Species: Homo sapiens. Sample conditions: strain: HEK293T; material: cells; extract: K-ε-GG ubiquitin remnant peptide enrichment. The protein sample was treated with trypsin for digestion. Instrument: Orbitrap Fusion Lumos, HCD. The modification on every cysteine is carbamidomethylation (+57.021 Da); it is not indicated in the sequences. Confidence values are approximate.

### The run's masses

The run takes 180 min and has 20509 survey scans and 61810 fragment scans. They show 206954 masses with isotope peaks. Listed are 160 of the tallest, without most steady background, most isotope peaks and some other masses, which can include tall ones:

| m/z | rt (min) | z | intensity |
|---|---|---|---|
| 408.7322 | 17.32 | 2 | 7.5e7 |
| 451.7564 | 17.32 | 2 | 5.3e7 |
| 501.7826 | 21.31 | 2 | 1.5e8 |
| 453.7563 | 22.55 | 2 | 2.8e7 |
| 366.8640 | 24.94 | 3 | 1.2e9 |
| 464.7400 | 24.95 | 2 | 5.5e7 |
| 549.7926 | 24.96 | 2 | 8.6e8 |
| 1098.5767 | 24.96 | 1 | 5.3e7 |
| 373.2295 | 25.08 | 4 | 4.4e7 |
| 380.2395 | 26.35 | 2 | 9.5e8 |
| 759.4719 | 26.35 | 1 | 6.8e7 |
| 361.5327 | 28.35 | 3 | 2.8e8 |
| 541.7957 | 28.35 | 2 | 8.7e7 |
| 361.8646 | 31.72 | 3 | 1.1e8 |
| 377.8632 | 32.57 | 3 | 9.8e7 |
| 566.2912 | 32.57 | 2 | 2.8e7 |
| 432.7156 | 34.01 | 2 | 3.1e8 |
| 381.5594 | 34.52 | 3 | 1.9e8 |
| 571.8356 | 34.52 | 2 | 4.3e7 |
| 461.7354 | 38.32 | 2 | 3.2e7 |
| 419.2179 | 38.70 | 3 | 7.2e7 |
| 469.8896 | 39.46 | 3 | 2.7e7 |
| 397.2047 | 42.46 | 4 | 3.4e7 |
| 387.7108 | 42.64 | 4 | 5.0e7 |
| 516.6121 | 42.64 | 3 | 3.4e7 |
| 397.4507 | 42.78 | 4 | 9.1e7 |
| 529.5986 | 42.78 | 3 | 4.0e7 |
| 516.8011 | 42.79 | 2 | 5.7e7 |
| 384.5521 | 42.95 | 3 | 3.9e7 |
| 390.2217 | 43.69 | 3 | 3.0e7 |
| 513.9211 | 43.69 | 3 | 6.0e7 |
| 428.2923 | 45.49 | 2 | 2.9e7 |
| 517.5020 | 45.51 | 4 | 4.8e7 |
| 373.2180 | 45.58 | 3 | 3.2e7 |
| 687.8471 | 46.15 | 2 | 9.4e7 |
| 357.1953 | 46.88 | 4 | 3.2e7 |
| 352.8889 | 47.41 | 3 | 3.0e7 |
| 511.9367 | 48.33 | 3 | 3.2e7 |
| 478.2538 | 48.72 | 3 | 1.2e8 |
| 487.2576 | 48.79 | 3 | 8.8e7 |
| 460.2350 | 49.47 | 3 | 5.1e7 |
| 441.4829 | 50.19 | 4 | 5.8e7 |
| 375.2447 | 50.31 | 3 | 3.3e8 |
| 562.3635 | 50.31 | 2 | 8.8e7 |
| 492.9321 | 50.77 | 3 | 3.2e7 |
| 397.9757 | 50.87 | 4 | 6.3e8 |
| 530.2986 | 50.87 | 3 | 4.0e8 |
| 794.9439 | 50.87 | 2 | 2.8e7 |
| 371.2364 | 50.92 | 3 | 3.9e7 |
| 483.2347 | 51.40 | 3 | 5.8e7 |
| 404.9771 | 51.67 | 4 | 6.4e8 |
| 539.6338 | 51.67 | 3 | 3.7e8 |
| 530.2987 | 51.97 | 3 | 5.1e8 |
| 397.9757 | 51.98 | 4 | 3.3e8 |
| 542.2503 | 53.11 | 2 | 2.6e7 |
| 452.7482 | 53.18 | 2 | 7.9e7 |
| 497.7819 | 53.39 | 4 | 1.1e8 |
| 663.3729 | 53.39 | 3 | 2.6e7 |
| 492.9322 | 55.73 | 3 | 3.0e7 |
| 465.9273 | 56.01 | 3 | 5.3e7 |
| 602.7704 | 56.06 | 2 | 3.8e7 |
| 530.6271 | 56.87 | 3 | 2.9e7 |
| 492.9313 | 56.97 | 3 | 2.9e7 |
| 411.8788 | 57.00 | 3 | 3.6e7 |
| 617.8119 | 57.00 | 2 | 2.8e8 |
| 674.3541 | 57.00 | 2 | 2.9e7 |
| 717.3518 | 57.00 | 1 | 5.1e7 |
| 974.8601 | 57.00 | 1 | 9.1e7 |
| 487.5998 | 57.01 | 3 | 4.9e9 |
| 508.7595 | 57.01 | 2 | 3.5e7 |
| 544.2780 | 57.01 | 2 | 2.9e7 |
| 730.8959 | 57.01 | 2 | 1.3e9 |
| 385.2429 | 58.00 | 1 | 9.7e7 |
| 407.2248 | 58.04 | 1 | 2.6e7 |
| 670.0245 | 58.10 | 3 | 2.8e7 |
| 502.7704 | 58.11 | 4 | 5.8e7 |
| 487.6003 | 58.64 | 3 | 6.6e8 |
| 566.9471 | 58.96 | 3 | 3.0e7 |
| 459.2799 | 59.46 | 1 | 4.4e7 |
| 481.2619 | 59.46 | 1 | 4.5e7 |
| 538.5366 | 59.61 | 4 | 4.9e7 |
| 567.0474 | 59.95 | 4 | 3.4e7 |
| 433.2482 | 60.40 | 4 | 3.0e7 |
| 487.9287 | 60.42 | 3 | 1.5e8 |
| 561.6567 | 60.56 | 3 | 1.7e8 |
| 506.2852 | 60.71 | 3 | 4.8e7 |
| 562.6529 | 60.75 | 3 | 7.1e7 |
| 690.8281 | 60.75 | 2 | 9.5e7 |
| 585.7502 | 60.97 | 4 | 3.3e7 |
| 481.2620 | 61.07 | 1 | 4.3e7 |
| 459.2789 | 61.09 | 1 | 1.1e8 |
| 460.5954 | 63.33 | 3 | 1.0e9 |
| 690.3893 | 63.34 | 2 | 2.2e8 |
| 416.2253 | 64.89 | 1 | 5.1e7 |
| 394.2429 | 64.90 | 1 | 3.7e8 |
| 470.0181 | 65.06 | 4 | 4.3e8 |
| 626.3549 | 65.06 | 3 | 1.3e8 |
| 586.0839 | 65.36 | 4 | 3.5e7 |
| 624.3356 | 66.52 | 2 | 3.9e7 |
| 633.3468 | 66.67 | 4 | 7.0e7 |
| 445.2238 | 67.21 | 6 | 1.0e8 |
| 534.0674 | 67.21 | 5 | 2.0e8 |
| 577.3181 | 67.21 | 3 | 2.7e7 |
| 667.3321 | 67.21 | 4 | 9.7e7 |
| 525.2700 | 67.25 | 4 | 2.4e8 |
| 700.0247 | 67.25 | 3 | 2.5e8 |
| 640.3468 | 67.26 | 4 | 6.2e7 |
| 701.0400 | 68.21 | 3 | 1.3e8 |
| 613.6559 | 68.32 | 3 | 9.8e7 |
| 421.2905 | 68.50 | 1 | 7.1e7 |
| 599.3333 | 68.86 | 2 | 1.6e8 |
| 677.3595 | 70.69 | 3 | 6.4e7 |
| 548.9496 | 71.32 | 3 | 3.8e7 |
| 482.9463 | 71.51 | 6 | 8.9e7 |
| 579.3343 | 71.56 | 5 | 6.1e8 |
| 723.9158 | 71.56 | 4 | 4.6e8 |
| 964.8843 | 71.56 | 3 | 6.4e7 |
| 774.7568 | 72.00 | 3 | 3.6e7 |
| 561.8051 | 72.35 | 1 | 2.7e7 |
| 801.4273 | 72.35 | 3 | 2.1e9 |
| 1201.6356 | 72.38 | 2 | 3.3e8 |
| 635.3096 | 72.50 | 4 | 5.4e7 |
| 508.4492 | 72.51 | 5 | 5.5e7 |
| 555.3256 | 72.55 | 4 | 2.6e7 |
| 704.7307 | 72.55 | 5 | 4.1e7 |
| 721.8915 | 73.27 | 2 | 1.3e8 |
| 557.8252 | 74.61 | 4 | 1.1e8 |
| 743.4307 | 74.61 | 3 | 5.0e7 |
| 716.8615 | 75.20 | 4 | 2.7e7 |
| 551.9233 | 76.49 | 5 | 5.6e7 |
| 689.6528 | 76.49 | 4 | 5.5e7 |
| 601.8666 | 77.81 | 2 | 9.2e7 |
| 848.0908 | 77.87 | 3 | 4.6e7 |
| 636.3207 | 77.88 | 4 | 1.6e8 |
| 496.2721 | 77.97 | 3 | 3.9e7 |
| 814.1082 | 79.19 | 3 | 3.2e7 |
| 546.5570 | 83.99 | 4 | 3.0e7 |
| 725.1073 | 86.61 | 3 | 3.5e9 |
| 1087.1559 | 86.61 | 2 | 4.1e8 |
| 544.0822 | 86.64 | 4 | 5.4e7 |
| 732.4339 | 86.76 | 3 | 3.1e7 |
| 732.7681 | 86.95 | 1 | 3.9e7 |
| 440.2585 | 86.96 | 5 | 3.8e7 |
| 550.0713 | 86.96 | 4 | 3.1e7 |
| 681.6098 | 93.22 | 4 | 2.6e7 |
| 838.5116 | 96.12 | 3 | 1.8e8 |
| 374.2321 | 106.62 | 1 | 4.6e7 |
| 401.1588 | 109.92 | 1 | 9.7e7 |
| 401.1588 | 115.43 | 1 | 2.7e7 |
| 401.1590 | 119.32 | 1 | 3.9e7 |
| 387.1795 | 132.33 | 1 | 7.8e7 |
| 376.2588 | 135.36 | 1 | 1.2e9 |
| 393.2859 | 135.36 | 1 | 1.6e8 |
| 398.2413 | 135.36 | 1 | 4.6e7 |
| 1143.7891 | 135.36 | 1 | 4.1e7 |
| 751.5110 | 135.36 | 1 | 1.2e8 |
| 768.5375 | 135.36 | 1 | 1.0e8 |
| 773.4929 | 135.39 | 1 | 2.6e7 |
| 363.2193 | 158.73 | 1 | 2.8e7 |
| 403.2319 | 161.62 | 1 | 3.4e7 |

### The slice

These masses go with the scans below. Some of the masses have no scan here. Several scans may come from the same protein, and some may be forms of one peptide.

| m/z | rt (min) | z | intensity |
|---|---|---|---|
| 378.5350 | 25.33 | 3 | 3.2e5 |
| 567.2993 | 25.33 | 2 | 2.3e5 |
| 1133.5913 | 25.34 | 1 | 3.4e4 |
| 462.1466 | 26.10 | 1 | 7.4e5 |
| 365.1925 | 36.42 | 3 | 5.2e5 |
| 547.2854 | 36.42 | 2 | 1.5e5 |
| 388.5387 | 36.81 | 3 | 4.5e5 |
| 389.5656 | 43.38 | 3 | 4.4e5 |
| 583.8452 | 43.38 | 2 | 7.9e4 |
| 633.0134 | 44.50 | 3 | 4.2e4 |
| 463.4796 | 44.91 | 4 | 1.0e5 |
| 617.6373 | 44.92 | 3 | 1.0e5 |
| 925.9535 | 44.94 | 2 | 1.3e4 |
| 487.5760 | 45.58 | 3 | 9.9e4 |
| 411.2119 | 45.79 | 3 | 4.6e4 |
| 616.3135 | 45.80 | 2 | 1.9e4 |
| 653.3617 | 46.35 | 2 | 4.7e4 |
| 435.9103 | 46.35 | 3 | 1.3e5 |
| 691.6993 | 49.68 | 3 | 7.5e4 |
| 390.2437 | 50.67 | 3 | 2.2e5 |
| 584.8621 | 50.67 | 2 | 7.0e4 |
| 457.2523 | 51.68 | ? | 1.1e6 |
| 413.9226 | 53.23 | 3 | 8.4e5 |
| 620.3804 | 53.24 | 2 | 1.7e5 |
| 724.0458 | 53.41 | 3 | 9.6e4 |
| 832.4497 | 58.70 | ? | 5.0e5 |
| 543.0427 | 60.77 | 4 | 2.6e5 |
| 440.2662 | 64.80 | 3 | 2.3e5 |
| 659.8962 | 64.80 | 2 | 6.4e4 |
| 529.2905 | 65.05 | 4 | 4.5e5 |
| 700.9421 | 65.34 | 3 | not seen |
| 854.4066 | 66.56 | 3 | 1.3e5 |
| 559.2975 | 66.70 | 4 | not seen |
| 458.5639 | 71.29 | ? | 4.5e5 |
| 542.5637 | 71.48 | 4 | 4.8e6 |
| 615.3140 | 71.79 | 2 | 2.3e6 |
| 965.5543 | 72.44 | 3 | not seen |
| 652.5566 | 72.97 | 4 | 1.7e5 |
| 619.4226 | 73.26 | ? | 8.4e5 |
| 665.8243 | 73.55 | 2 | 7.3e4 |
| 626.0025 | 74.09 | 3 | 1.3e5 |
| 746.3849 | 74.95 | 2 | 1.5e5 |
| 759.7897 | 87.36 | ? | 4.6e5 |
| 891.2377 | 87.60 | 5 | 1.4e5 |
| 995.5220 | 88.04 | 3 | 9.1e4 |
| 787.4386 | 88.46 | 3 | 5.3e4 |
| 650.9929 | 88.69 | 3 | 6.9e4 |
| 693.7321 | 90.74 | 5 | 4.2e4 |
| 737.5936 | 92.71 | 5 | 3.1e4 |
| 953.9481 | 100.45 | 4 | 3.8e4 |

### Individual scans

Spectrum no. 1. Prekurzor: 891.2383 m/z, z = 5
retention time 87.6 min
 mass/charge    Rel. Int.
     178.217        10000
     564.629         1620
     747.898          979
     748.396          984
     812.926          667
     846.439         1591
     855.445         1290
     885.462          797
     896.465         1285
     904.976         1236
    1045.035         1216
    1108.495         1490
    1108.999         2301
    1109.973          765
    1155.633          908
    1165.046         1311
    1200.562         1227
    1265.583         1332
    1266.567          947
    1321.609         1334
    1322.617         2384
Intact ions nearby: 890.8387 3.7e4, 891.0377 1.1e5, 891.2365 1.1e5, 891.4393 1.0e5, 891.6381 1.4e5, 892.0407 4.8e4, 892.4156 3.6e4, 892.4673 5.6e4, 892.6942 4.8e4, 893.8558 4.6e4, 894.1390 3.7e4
Proposed peptides: unknown

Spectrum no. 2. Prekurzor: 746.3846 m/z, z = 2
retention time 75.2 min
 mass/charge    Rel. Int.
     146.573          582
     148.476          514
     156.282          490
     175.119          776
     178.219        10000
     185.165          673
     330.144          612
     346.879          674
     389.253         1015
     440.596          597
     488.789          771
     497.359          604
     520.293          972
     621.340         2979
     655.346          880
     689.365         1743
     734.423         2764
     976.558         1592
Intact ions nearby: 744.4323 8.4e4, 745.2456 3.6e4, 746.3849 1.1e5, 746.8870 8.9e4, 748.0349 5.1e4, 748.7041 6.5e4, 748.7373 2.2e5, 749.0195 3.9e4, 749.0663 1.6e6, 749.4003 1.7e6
Proposed peptides:
  [Gln->pyro-Glu]-QAFGEK[GG]ITMTIR	very high, 99%
Source protein: Syntenin-1 (SDCBP, O00560)
Labelled peaks: 175.119 -> y1, 330.144 -> b3, 389.253 -> y3, 488.789 -> y7^2, 520.293 -> y4, 621.340 -> y5, 655.346 -> y10^2, 734.423 -> y6, 976.558 -> y7

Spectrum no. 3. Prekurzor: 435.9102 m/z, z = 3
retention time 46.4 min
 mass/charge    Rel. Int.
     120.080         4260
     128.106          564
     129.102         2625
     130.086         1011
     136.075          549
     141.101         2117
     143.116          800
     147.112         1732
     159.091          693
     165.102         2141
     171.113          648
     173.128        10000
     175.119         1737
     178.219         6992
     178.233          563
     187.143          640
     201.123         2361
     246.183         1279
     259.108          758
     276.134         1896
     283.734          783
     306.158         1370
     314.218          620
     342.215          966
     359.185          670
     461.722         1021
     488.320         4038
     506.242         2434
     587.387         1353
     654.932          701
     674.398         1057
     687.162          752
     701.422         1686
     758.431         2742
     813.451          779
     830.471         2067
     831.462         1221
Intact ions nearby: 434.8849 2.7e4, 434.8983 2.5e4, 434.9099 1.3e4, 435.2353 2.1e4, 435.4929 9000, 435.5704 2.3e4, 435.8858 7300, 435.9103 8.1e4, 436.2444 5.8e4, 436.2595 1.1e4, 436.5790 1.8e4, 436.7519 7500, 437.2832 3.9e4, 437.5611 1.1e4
Proposed peptides:
  TVFQENVK[GG]VK	very high, 99%
Source protein: E3 ubiquitin-protein ligase HERC2 (HERC2, O95714)
Labelled peaks: 120.080 -> imm(F), 129.102 -> y1-H2O, 130.086 -> y1-NH3, 147.112 -> y1, 173.128 -> a2, 201.123 -> b2, 246.183 -> y2, 276.134 -> internal FQ, 314.218 -> internal VK[GG]-CO, 342.215 -> internal VK[GG], 488.320 -> y3, 587.387 -> y4, 701.422 -> y5, 813.451 -> y6-NH3, 830.471 -> y6

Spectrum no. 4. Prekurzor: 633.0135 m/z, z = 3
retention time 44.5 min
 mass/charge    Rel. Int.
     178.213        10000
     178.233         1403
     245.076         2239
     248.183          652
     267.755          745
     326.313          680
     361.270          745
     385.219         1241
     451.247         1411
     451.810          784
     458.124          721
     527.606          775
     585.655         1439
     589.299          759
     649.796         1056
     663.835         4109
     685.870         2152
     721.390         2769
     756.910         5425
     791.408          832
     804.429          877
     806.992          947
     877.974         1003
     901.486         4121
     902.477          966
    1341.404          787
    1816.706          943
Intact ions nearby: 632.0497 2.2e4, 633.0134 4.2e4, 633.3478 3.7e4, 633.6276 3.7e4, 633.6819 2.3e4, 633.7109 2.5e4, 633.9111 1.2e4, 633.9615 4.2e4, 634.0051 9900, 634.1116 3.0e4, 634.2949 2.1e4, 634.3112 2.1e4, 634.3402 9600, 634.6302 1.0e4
Proposed peptides:
  AAK[GG]AAGARPLTSPESLSR	low, 60%
Source protein: Large proline-rich protein BAG6 (BAG6, P46379), if the peptide is right
Labelled peaks: 385.219 -> b3, 585.655 -> y16^3, 685.870 -> y13^2, 721.390 -> y14^2, 756.910 -> y15^2, 877.974 -> y16^2

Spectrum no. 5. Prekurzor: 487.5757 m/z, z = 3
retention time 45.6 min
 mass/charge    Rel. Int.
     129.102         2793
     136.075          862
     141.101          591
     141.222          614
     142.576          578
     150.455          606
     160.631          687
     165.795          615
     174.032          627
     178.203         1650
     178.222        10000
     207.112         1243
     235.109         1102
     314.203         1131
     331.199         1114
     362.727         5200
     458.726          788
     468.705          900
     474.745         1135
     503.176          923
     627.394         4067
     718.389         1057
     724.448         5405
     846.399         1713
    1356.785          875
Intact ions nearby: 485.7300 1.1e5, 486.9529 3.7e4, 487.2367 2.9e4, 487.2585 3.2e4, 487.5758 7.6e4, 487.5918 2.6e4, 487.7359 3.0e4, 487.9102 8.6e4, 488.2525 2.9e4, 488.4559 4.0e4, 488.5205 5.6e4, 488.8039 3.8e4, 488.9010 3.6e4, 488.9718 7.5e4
Proposed peptides:
  FSAGGDSDPPLK[GG]R	high, 90%
Source protein: Zinc finger CCCH domain-containing protein 11A (ZC3H11A, O75152)
Labelled peaks: 207.112 -> a2, 235.109 -> b2, 314.203 -> y4^2, 362.727 -> y5^2, 627.394 -> y4, 724.448 -> y5

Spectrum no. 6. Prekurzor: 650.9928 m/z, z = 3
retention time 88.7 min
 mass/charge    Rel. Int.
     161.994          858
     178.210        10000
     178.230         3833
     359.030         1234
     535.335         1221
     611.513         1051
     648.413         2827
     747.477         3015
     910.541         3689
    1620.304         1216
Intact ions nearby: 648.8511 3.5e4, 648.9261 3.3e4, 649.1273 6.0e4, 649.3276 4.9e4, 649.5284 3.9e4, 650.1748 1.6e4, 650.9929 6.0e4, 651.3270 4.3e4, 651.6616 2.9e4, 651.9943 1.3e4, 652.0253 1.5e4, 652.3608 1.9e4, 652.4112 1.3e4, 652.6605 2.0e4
Proposed peptides:
  ENSK[GG]SSMYYVLQFLK	low, 60%
Source protein: DNA-directed RNA polymerase III subunit RPC1 (POLR3A, O14802), if the peptide is right
Labelled peaks: 648.413 -> y5, 747.477 -> y6, 910.541 -> y7

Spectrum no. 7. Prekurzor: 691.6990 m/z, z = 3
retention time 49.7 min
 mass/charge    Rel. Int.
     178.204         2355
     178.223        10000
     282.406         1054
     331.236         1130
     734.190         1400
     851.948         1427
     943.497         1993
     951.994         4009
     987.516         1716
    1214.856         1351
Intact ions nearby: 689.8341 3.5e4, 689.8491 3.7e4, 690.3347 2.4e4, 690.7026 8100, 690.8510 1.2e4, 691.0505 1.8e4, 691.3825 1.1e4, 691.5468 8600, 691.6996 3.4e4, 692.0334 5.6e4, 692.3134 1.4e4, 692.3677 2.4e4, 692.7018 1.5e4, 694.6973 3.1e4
Proposed peptides:
  VASLEESEGNK[GG]QDLKALK	very low, 30%
  VASLEESEGNKQDLK[GG]ALK	very low, 25%
Source protein: Cytoskeleton-associated protein 4 (CKAP4, Q07065), if the peptide is right
Labelled peaks (top candidate): 331.236 -> y3, 851.948 -> y14^2, 943.497 -> y16-NH3^2, 951.994 -> y16^2, 987.516 -> y17^2

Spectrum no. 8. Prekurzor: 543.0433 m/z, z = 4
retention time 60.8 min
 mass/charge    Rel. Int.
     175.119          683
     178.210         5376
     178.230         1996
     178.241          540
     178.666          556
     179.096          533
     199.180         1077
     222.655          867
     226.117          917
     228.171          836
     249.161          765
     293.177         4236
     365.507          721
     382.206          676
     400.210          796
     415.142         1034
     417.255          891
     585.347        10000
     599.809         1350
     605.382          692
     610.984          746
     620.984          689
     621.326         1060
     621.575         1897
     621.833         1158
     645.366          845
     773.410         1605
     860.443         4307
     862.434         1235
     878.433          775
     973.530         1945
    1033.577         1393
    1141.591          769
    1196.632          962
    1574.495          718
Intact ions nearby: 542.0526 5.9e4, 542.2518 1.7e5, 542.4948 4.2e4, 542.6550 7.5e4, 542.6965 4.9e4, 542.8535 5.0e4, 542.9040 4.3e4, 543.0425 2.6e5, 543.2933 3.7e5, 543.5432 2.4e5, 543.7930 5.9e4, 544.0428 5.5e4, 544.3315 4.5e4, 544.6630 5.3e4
Proposed peptides:
  VKPQPPLSDAYLSGMPAK[GG]R	high, 90%
Source protein: Large proline-rich protein BAG6 (BAG6, P46379)
Labelled peaks: 175.119 -> y1, 226.117 -> internal PQ, 228.171 -> b2, 293.177 -> y4^2, 417.255 -> y2, 585.347 -> y4, 773.410 -> y6, 860.443 -> y7, 973.530 -> y8, 1033.577 -> b10, 1196.632 -> b11

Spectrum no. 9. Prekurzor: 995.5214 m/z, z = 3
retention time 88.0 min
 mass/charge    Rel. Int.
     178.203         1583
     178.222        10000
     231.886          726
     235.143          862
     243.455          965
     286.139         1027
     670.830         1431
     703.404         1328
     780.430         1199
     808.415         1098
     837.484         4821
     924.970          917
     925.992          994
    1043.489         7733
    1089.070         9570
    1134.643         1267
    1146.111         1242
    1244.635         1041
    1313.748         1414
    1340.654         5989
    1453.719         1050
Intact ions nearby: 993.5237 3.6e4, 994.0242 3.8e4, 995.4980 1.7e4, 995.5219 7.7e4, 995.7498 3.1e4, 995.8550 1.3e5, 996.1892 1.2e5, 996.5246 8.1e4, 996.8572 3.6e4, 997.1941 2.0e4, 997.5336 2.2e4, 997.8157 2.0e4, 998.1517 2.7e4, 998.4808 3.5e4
Proposed peptides:
  YVDGLFLPPSK[GG]TVLPTVPESPEEEVK	low, 60%
Source protein: Zinc finger CCCH domain-containing protein 11A (ZC3H11A, O75152), if the peptide is right
Labelled peaks: 235.143 -> a2, 286.139 -> internal DGL, 670.830 -> y12^2, 780.430 -> a7, 808.415 -> b7, 1043.489 -> y9, 1089.070 -> y19^2, 1340.654 -> y12, 1453.719 -> y13

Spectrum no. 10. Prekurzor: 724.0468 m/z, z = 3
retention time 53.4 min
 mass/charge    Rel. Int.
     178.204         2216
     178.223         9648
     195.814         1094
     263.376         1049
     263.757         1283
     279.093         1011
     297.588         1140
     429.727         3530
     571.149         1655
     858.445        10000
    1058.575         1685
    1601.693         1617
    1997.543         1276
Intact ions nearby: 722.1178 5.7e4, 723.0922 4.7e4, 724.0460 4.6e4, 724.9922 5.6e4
Proposed peptides:
  EFKEHIAASVSIPSEK[GG]QR	low, 60%
Source protein: Large proline-rich protein BAG6 (BAG6, P46379), if the peptide is right
Labelled peaks: 429.727 -> y6^2, 858.445 -> y6, 1058.575 -> y8

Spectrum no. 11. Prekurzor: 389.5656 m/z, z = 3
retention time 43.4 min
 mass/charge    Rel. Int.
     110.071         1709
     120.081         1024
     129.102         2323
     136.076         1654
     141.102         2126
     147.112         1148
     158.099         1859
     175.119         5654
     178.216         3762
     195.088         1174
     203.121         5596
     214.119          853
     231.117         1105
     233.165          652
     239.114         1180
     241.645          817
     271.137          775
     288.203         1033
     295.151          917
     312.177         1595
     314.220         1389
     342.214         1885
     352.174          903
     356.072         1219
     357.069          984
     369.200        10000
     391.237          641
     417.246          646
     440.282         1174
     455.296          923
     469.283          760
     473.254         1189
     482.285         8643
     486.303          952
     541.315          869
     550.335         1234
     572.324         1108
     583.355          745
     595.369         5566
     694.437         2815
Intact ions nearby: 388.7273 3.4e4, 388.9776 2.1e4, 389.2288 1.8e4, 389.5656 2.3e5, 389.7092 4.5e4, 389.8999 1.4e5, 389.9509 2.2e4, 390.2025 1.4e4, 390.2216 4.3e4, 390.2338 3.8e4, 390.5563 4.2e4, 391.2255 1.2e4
Proposed peptides:
  MVK[GG]VLLGHR	very high, 99%
Source protein: E3 ubiquitin-protein ligase HERC2 (HERC2, O95714)
Labelled peaks: 110.071 -> imm(H), 175.119 -> y1, 195.088 -> internal GH, 203.121 -> a2, 231.117 -> b2, 241.645 -> y4^2, 295.151 -> y2-NH3, 312.177 -> y2, 314.220 -> internal VK[GG]-CO, 342.214 -> internal VK[GG], 352.174 -> y3-NH3, 369.200 -> y3, 391.237 -> b6-NH3^2, 455.296 -> internal K[GG]VL, 473.254 -> b3, 482.285 -> y4, 572.324 -> b4, 595.369 -> y5, 694.437 -> y6

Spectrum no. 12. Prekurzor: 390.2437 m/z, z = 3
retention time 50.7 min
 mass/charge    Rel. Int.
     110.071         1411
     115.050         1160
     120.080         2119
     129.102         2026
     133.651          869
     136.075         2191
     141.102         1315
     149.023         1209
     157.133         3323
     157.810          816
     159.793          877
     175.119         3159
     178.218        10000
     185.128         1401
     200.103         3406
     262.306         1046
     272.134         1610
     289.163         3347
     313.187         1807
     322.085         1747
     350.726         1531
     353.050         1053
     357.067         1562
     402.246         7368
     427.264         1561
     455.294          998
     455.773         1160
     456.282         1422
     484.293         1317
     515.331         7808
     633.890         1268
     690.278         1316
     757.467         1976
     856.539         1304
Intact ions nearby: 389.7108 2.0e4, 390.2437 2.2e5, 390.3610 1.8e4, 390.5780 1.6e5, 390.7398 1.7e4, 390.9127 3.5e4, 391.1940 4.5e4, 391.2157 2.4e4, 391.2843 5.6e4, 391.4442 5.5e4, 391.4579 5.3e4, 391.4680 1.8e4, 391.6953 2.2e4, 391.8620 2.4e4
Proposed peptides:
  LAQVK[GG]LLNR	very high, 99%
Source protein: ER membrane protein complex subunit 1 (EMC1, Q8N766)
Labelled peaks: 157.133 -> a2, 175.119 -> y1, 185.128 -> b2, 200.103 -> internal AQ, 272.134 -> y2-NH3, 289.163 -> y2, 313.187 -> b3, 402.246 -> y3, 484.293 -> y7-NH3^2, 515.331 -> y4, 757.467 -> y5, 856.539 -> y6

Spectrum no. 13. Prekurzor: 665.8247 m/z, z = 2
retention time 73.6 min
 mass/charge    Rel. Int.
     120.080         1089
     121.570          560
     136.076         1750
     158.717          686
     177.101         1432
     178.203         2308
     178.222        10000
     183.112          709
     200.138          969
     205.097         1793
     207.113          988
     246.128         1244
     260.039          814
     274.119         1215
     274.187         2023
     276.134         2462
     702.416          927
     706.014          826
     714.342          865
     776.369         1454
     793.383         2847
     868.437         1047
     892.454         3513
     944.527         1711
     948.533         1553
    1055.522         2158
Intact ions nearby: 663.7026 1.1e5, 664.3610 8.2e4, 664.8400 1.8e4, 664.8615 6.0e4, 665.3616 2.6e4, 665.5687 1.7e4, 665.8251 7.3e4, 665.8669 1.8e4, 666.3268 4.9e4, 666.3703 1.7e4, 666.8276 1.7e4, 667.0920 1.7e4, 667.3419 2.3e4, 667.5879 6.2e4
Proposed peptides:
  GFAYVQFEDVR	very high, 99%
Source protein: Serine/arginine-rich splicing factor 10 (SRSF10, O75494) (or a close relative)
Labelled peaks: 120.080 -> imm(F), 136.076 -> imm(Y), 177.101 -> a2, 205.097 -> b2, 274.187 -> y2, 276.134 -> b3, 793.383 -> y6, 892.454 -> y7, 1055.522 -> y8

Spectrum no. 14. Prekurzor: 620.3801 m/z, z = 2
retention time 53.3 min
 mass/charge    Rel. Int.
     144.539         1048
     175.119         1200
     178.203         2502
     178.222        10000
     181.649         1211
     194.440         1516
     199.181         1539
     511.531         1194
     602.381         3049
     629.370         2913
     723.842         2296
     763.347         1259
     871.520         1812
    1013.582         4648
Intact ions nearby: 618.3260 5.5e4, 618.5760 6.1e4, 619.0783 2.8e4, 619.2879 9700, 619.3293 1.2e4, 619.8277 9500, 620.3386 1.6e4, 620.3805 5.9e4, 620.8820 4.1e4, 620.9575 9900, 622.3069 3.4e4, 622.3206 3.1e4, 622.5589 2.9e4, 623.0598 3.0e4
Proposed peptides:
  LLAAK[GG]NINLR	high, 90%
Source protein: Zinc finger TRAF-type-containing protein 1 (ZFTRAF1, P0DTL6)
Labelled peaks: 175.119 -> y1, 199.181 -> a2, 629.370 -> y5, 871.520 -> y6, 1013.582 -> y8

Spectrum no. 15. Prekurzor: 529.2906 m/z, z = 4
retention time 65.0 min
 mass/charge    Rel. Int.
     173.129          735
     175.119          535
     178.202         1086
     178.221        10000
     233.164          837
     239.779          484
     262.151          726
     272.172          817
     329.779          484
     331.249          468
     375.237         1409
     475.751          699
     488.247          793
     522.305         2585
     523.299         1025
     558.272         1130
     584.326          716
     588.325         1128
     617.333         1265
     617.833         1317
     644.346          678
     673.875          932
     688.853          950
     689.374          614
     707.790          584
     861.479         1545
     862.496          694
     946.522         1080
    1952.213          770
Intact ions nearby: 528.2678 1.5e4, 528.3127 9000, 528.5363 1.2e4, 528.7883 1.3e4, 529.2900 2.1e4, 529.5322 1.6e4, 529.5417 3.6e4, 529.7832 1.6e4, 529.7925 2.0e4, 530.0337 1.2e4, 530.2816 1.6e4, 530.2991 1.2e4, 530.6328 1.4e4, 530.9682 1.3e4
Proposed peptides:
  DKWQPLLSTVTGVHK[GG]YK	high, 85%
Source protein: E3 ubiquitin-protein ligase HERC2 (HERC2, O95714) (or a close relative)
Labelled peaks: 475.751 -> b8-H2O^2, 523.299 -> y8^2, 558.272 -> b4, 617.333 -> y10^2, 617.833 -> y10^2 M+1, 673.875 -> y11^2, 689.374 -> y4, 946.522 -> y7

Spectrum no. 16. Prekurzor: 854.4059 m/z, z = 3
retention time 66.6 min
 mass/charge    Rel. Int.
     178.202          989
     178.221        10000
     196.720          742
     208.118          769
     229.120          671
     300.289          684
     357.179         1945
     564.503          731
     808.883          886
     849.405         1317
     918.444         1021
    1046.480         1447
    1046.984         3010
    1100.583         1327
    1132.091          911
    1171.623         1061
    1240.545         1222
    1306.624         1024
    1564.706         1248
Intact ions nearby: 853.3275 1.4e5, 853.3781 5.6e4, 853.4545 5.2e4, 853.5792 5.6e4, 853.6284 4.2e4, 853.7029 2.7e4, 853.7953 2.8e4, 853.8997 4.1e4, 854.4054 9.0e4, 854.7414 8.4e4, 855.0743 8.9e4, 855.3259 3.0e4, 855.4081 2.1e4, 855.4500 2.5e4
Proposed peptides:
  VEQLGAEGNVEESQK[GG]VMDEVEK	high, 90%
Source protein: Putative RNA-binding protein Luc7-like 2 (LUC7L2, Q9Y383)
Labelled peaks: 229.120 -> b2, 357.179 -> b3, 849.405 -> y7, 1046.480 -> y18^2, 1046.984 -> y18^2 M+1, 1306.624 -> y10, 1564.706 -> y12

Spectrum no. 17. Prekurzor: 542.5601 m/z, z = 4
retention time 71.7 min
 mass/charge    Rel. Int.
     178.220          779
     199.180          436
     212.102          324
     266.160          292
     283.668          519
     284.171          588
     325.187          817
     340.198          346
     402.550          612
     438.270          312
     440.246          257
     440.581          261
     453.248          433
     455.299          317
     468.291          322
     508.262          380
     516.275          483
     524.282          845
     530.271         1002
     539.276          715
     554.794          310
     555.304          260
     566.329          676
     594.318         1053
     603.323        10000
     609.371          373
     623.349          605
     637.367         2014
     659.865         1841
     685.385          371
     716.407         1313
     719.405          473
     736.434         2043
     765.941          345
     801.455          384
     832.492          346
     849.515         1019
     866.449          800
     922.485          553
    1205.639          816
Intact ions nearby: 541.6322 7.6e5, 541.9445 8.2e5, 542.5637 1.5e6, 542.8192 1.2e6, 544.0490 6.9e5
Proposed peptides: no reliable match

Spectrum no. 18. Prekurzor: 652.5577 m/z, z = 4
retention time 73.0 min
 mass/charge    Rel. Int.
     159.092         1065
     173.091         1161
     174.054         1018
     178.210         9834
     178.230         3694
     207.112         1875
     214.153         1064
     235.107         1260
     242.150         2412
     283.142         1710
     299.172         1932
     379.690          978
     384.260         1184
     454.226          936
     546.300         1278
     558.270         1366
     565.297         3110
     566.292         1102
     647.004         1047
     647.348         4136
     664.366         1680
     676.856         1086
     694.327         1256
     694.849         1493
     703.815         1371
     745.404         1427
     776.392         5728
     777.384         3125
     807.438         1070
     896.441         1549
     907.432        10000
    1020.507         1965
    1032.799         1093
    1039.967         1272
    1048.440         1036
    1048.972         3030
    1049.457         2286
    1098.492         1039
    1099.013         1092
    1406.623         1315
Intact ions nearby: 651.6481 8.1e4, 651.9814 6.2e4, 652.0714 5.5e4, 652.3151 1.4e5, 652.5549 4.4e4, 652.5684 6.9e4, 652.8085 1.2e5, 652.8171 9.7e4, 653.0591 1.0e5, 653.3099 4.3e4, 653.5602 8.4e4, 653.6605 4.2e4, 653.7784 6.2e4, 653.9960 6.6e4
Proposed peptides:
  ATQLEQMKEDYSYIMETK[GG]ER	high, 90%
Source protein: Structural maintenance of chromosomes protein 6 (SMC6, Q96SB8)
Labelled peaks: 173.091 -> b2, 283.142 -> b3-H2O, 379.690 -> y5-H2O^2, 546.300 -> y3, 647.348 -> y4, 703.815 -> b12-H2O^2, 776.392 -> y5, 907.432 -> y6, 1020.507 -> y7, 1406.623 -> b12-H2O

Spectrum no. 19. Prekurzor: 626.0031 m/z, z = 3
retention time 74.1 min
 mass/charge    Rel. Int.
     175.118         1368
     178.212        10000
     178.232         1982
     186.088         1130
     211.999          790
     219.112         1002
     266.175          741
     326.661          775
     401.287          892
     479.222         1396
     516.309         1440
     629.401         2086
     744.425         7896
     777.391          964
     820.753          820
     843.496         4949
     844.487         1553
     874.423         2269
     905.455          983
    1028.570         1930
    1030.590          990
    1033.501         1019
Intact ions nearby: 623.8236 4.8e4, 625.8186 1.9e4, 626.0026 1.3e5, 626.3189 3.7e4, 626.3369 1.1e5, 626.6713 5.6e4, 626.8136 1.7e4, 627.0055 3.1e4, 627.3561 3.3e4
Proposed peptides:
  STK[GG]QAFAGQVDLDLLR	very high, 99%
Source protein: E3 ubiquitin-protein ligase HERC2 (HERC2, O95714) (or a close relative)
Labelled peaks: 175.118 -> y1, 186.088 -> internal GQ, 219.112 -> internal AF, 401.287 -> y3, 516.309 -> y4, 629.401 -> y5, 744.425 -> y6, 777.391 -> b6, 843.496 -> y7, 905.455 -> b8, 1028.570 -> y9, 1033.501 -> b9

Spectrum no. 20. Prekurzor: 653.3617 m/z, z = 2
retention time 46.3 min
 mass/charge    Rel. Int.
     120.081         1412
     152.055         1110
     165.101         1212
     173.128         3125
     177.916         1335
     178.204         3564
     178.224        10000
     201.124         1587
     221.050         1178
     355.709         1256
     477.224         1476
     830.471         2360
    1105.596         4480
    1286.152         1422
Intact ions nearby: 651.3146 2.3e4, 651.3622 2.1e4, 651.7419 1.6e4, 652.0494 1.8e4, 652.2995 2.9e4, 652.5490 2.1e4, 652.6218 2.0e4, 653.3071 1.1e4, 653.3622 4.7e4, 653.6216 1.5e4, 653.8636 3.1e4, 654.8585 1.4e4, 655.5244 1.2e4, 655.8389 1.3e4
Proposed peptides:
  TVFQENVK[GG]VK	low, 50%
  TVFQENVKVK[GG]	very low, 5%
Source protein: E3 ubiquitin-protein ligase HERC2 (HERC2, O95714), if the peptide is right
Labelled peaks (top candidate): 120.081 -> imm(F), 173.128 -> a2, 201.124 -> b2, 830.471 -> y6, 1105.596 -> y8

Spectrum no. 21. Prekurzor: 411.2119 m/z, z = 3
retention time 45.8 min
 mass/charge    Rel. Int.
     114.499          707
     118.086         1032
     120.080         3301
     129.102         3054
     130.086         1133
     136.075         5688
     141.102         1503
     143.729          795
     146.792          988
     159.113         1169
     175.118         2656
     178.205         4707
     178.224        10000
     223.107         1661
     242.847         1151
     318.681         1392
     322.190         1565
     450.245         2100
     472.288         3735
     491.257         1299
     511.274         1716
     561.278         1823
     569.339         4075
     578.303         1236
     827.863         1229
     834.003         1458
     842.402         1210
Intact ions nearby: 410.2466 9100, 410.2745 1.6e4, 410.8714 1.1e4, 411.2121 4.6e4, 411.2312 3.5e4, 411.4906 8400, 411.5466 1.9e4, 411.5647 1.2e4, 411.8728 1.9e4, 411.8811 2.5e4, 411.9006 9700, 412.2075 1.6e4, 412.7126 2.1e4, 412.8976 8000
Proposed peptides:
  FK[GG]TYQQFR	very high, 99%
Source protein: Structural maintenance of chromosomes protein 6 (SMC6, Q96SB8)
Labelled peaks: 120.080 -> imm(F), 136.075 -> imm(Y), 175.118 -> y1, 322.190 -> y2, 450.245 -> y3, 491.257 -> b3, 561.278 -> y4-NH3, 578.303 -> y4, 842.402 -> y6

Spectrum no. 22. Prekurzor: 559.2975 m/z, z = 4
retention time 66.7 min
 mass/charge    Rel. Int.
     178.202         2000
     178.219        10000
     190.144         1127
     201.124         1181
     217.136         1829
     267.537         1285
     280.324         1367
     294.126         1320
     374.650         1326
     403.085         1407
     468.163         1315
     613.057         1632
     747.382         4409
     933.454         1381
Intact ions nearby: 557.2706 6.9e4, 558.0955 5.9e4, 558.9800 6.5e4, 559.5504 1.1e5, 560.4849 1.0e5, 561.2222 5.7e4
Proposed peptides: unidentified

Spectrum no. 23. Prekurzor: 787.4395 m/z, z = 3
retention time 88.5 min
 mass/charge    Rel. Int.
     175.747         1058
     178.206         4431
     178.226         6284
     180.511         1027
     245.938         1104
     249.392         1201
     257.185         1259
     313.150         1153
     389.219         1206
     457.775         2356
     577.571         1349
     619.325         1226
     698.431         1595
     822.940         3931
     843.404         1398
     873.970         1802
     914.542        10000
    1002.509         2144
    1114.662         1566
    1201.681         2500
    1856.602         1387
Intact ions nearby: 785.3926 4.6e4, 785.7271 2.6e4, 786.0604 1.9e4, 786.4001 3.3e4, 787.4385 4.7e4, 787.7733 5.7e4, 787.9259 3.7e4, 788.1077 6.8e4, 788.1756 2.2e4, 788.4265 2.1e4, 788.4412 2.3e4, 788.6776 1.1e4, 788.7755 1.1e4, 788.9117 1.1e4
Proposed peptides:
  QFILLTPQSMSSLPSSK[GG]LIR	high, 90%
Source protein: Structural maintenance of chromosomes protein 6 (SMC6, Q96SB8)
Labelled peaks: 313.150 -> internal PQS, 389.219 -> b3, 457.775 -> y7^2, 822.940 -> y14^2, 914.542 -> y7, 1114.662 -> y9, 1201.681 -> y10

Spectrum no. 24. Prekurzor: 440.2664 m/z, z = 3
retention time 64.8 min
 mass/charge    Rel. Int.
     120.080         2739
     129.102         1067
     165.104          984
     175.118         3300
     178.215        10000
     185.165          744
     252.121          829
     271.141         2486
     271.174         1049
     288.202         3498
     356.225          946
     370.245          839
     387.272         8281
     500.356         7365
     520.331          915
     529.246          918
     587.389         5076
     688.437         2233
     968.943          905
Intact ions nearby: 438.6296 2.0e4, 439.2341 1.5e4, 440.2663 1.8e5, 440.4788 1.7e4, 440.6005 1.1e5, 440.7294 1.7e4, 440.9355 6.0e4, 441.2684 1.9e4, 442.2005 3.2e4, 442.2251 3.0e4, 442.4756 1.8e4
Proposed peptides:
  IK[GG]FQTSLVLR	very high, 99%
Source protein: Plakophilin-4 (PKP4, Q99569)
Labelled peaks: 120.080 -> imm(F), 175.118 -> y1, 271.174 -> y2-NH3, 288.202 -> y2, 356.225 -> b2, 370.245 -> y3-NH3, 387.272 -> y3, 500.356 -> y4, 587.389 -> y5, 688.437 -> y6

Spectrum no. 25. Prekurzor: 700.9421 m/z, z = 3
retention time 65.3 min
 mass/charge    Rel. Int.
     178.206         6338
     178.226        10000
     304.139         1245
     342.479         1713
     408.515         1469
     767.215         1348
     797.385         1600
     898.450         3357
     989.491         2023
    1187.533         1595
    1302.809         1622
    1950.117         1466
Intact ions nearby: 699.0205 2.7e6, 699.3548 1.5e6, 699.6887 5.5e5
Proposed peptides:
  NCDDFDFCETCFK[GG]TK	moderate, 80%
  NCDDFDFCETCFKTK[GG]	very low, 10%
Source protein: E3 ubiquitin-protein ligase HERC2 (HERC2, O95714)
Labelled peaks (top candidate): 767.215 -> b6, 797.385 -> y5, 898.450 -> y6, 1187.533 -> y8

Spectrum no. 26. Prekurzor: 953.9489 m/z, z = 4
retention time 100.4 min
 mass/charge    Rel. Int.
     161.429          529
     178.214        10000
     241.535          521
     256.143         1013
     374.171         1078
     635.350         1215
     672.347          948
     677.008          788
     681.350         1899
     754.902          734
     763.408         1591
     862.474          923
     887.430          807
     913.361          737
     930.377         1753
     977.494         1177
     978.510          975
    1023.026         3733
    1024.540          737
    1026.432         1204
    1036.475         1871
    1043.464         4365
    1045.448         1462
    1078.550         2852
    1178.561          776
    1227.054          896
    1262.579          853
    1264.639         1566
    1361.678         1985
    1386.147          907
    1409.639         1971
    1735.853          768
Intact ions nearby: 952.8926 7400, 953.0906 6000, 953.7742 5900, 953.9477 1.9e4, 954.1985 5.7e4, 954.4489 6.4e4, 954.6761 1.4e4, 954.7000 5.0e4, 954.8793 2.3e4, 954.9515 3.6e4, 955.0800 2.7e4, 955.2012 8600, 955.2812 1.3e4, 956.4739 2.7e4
Proposed peptides:
  QVHCEEFIPEFEK[GG]QYPEFPWTDVQAEIFR	high, 90%
Source protein: Tubulin--tyrosine ligase-like protein 12 (TTLL12, Q14166)
Labelled peaks: 374.171 -> internal PEF, 635.350 -> y5, 672.347 -> y11-H2O^2, 681.350 -> y11^2, 763.408 -> y6, 862.474 -> y7, 913.361 -> b7-NH3, 930.377 -> b7, 977.494 -> y8, 1026.432 -> b8-NH3, 1043.464 -> b8, 1078.550 -> y9, 1264.639 -> y10, 1361.678 -> y11, 1409.639 -> b21-H2O^2

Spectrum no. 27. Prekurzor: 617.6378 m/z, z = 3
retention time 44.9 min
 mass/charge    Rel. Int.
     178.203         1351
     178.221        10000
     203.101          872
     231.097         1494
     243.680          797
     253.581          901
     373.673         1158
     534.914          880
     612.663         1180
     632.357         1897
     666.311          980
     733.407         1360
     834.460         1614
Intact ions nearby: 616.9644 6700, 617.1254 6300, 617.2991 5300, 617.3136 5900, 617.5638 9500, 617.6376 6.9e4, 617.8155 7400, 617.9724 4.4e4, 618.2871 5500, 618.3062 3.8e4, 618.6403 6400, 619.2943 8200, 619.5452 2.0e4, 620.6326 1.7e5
Proposed peptides:
  TEAK[GG]EASGETTGVDITK	high, 90%
Source protein: Zinc finger CCCH domain-containing protein 11A (ZC3H11A, O75152)
Labelled peaks: 203.101 -> a2, 231.097 -> b2, 632.357 -> y6, 733.407 -> y7, 834.460 -> y8

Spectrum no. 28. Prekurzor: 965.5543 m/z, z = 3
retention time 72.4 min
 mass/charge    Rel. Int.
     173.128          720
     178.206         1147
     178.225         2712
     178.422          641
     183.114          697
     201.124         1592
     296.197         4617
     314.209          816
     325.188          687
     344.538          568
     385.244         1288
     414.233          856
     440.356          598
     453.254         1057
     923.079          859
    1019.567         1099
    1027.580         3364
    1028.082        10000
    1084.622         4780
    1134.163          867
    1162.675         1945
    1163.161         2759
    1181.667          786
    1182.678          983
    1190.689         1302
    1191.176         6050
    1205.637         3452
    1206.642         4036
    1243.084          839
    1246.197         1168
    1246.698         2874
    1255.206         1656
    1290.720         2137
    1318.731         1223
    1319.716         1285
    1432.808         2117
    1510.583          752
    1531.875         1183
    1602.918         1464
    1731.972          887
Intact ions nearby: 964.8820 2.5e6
Proposed peptides: no reliable match

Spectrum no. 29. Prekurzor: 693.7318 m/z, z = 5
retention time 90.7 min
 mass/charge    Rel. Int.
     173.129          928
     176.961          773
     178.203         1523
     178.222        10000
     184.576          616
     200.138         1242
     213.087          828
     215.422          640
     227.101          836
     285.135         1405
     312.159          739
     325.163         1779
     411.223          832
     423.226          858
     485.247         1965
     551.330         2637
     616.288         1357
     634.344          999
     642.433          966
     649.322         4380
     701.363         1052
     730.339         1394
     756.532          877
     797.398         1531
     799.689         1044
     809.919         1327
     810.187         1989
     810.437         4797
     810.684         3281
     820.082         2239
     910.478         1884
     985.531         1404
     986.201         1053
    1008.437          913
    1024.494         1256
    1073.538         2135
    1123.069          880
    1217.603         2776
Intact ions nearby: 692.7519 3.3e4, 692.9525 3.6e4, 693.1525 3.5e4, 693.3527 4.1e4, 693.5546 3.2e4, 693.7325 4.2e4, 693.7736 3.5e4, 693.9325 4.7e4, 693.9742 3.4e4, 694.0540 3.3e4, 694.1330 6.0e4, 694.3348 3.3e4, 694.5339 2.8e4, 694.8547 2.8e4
Proposed peptides:
  HFTVMNYDPDVVLK[GG]QVHCEEFIPEFEK	high, 90%
Source protein: Tubulin--tyrosine ligase-like protein 12 (TTLL12, Q14166)
Labelled peaks: 285.135 -> b2, 312.159 -> internal PDV, 325.163 -> y5^2, 411.223 -> internal PDVV, 423.226 -> y3, 485.247 -> b4, 616.288 -> b5, 649.322 -> y5, 730.339 -> b6, 1008.437 -> b8, 1073.538 -> y16^2, 1123.069 -> y17^2

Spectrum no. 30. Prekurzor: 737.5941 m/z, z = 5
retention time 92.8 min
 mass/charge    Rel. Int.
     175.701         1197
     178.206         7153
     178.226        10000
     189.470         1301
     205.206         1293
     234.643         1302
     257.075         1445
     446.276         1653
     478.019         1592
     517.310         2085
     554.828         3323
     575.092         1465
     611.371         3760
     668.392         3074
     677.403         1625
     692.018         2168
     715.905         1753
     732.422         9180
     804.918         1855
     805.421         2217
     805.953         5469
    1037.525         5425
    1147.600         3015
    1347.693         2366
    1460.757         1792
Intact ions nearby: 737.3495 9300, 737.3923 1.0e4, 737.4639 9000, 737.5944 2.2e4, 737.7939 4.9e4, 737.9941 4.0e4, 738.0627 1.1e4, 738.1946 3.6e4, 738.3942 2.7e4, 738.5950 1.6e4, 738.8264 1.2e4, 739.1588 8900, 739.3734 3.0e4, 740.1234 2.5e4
Proposed peptides:
  KLSQERPGVLLNQFPCENLLTVK[GG]DCLASIAR	high, 90%
Source protein: Tubulin--tyrosine ligase-like protein 12 (TTLL12, Q14166)
Labelled peaks: 446.276 -> y4, 517.310 -> y5, 554.828 -> b10^2, 611.371 -> b11^2, 668.392 -> b12^2, 692.018 -> y17^3, 732.422 -> b13^2, 805.953 -> b14^2, 1037.525 -> y17^2, 1147.600 -> y9

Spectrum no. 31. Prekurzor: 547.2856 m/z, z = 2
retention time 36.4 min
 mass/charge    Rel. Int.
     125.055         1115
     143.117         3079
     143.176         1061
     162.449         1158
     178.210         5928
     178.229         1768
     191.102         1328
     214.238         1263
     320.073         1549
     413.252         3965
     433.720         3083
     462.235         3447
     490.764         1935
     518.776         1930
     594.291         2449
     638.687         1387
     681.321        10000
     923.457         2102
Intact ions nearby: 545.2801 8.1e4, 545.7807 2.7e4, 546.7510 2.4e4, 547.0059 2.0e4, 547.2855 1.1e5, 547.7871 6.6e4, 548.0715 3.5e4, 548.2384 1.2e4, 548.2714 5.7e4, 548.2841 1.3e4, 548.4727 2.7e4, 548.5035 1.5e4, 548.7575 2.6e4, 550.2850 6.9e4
Proposed peptides:
  GLK[GG]SGENFK	very high, 99%
Source protein: Electron transfer flavoprotein subunit alpha, mitochondrial (ETFA, P13804)
Labelled peaks: 143.117 -> a2, 413.252 -> b3, 462.235 -> y7^2, 518.776 -> y8^2, 594.291 -> y5, 681.321 -> y6, 923.457 -> y7

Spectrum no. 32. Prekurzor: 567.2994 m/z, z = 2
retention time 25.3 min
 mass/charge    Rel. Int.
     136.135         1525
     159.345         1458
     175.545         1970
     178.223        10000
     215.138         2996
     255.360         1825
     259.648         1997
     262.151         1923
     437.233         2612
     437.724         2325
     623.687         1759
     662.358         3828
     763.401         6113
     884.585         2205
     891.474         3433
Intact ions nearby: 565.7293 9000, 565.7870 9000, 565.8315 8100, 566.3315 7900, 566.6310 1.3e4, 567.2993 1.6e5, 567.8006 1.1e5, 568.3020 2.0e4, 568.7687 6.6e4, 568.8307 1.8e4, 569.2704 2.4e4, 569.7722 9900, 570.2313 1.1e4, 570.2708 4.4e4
Proposed peptides:
  EIQTSAK[GG]SR	very high, 99%
Source protein: Cytoskeleton-associated protein 4 (CKAP4, Q07065)
Labelled peaks: 215.138 -> a2, 262.151 -> y2, 437.233 -> y7-H2O^2, 437.724 -> y7-NH3^2, 662.358 -> y5, 763.401 -> y6, 891.474 -> y7

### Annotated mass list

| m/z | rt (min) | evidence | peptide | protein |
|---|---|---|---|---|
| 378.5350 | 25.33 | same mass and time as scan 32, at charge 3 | EIQTSAK[GG]SR | CKAP4 |
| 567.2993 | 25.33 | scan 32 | EIQTSAK[GG]SR | CKAP4 |
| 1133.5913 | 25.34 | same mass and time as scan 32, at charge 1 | EIQTSAK[GG]SR | CKAP4 |
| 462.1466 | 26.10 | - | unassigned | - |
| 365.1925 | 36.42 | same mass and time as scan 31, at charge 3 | GLK[GG]SGENFK | ETFA |
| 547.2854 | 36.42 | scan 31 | GLK[GG]SGENFK | ETFA |
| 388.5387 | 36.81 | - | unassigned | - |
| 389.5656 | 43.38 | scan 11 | MVK[GG]VLLGHR | HERC2 |
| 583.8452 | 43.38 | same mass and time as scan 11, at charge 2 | MVK[GG]VLLGHR | HERC2 |
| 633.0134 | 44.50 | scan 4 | AAK[GG]AAGARPLTSPESLSR (uncertain) | BAG6, if the peptide is right |
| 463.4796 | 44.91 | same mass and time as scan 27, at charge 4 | TEAK[GG]EASGETTGVDITK | ZC3H11A |
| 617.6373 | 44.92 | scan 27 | TEAK[GG]EASGETTGVDITK | ZC3H11A |
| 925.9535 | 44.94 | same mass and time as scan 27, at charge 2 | TEAK[GG]EASGETTGVDITK | ZC3H11A |
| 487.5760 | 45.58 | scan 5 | FSAGGDSDPPLK[GG]R | ZC3H11A |
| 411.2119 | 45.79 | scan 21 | FK[GG]TYQQFR | SMC6 |
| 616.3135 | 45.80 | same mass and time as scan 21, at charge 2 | FK[GG]TYQQFR | SMC6 |
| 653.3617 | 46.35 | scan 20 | TVFQENVK[GG]VK (uncertain) | HERC2, if the peptide is right |
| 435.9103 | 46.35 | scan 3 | TVFQENVK[GG]VK | HERC2 |
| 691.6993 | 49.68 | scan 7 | VASLEESEGNK[GG]QDLKALK (only a guess) | CKAP4, if the peptide is right |
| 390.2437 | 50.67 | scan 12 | LAQVK[GG]LLNR | EMC1 |
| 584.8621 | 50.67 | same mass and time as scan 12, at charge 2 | LAQVK[GG]LLNR | EMC1 |
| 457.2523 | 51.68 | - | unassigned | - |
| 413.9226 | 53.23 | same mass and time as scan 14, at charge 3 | LLAAK[GG]NINLR | ZFTRAF1 |
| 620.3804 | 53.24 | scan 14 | LLAAK[GG]NINLR | ZFTRAF1 |
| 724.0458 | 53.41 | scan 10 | EFKEHIAASVSIPSEK[GG]QR (uncertain) | BAG6, if the peptide is right |
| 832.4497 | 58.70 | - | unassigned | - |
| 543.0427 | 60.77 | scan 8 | VKPQPPLSDAYLSGMPAK[GG]R | BAG6 |
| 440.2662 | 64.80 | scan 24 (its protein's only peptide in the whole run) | IK[GG]FQTSLVLR | PKP4 (rests on one peptide) |
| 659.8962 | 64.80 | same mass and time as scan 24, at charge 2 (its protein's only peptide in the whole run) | IK[GG]FQTSLVLR | PKP4 (rests on one peptide) |
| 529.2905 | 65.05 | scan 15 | DKWQPLLSTVTGVHK[GG]YK | HERC2 (or a close relative) |
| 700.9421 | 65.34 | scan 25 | NCDDFDFCETCFK[GG]TK (site uncertain) | HERC2 |
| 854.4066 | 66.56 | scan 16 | VEQLGAEGNVEESQK[GG]VMDEVEK | LUC7L2 |
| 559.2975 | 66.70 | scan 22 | unassigned | - |
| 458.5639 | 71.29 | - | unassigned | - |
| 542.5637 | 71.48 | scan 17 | unassigned | - |
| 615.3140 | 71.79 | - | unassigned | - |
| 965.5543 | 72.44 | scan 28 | unassigned | - |
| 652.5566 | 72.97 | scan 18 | ATQLEQMKEDYSYIMETK[GG]ER | SMC6 |
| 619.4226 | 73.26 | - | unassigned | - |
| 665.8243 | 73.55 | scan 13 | GFAYVQFEDVR | SRSF10 (or a close relative) |
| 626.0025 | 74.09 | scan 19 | STK[GG]QAFAGQVDLDLLR | HERC2 (or a close relative) |
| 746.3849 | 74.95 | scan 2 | [Gln->pyro-Glu]-QAFGEK[GG]ITMTIR | SDCBP |
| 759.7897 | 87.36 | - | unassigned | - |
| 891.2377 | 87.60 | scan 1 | unassigned | - |
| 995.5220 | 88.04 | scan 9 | YVDGLFLPPSK[GG]TVLPTVPESPEEEVK (uncertain) | ZC3H11A, if the peptide is right |
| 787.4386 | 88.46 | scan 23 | QFILLTPQSMSSLPSSK[GG]LIR | SMC6 |
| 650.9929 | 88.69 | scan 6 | ENSK[GG]SSMYYVLQFLK (uncertain) | POLR3A, if the peptide is right |
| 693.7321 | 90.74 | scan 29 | HFTVMNYDPDVVLK[GG]QVHCEEFIPEFEK | TTLL12 |
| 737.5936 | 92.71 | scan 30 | KLSQERPGVLLNQFPCENLLTVK[GG]DCLASIAR | TTLL12 |
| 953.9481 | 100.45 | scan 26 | QVHCEEFIPEFEK[GG]QYPEFPWTDVQAEIFR | TTLL12 |

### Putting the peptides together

- Scans 3, 11, 15, 19 and 25: 5 peptides of E3 ubiquitin-protein ligase HERC2 (HERC2, O95714). These scans cover residues 157-166, 1604-1620, 2302-2317, 2725-2739 and 3144-3152 of its 4834 residues. 2 of the peptides could also come from a close relative. Scan 20 may belong here too.
- Scans 5 and 27: 2 peptides of Zinc finger CCCH domain-containing protein 11A (ZC3H11A, O75152). These scans cover residues 289-301 and 537-553 of its 810 residues. Scan 9 may belong here too.
- Scans 18, 21 and 23: 3 peptides of Structural maintenance of chromosomes protein 6 (SMC6, Q96SB8). These scans cover residues 213-232, 927-934 and 1044-1063 of its 1091 residues.
- Scans 26, 29 and 30: 3 peptides of Tubulin--tyrosine ligase-like protein 12 (TTLL12, Q14166). These scans cover residues 346-376 and 511-553 of its 644 residues.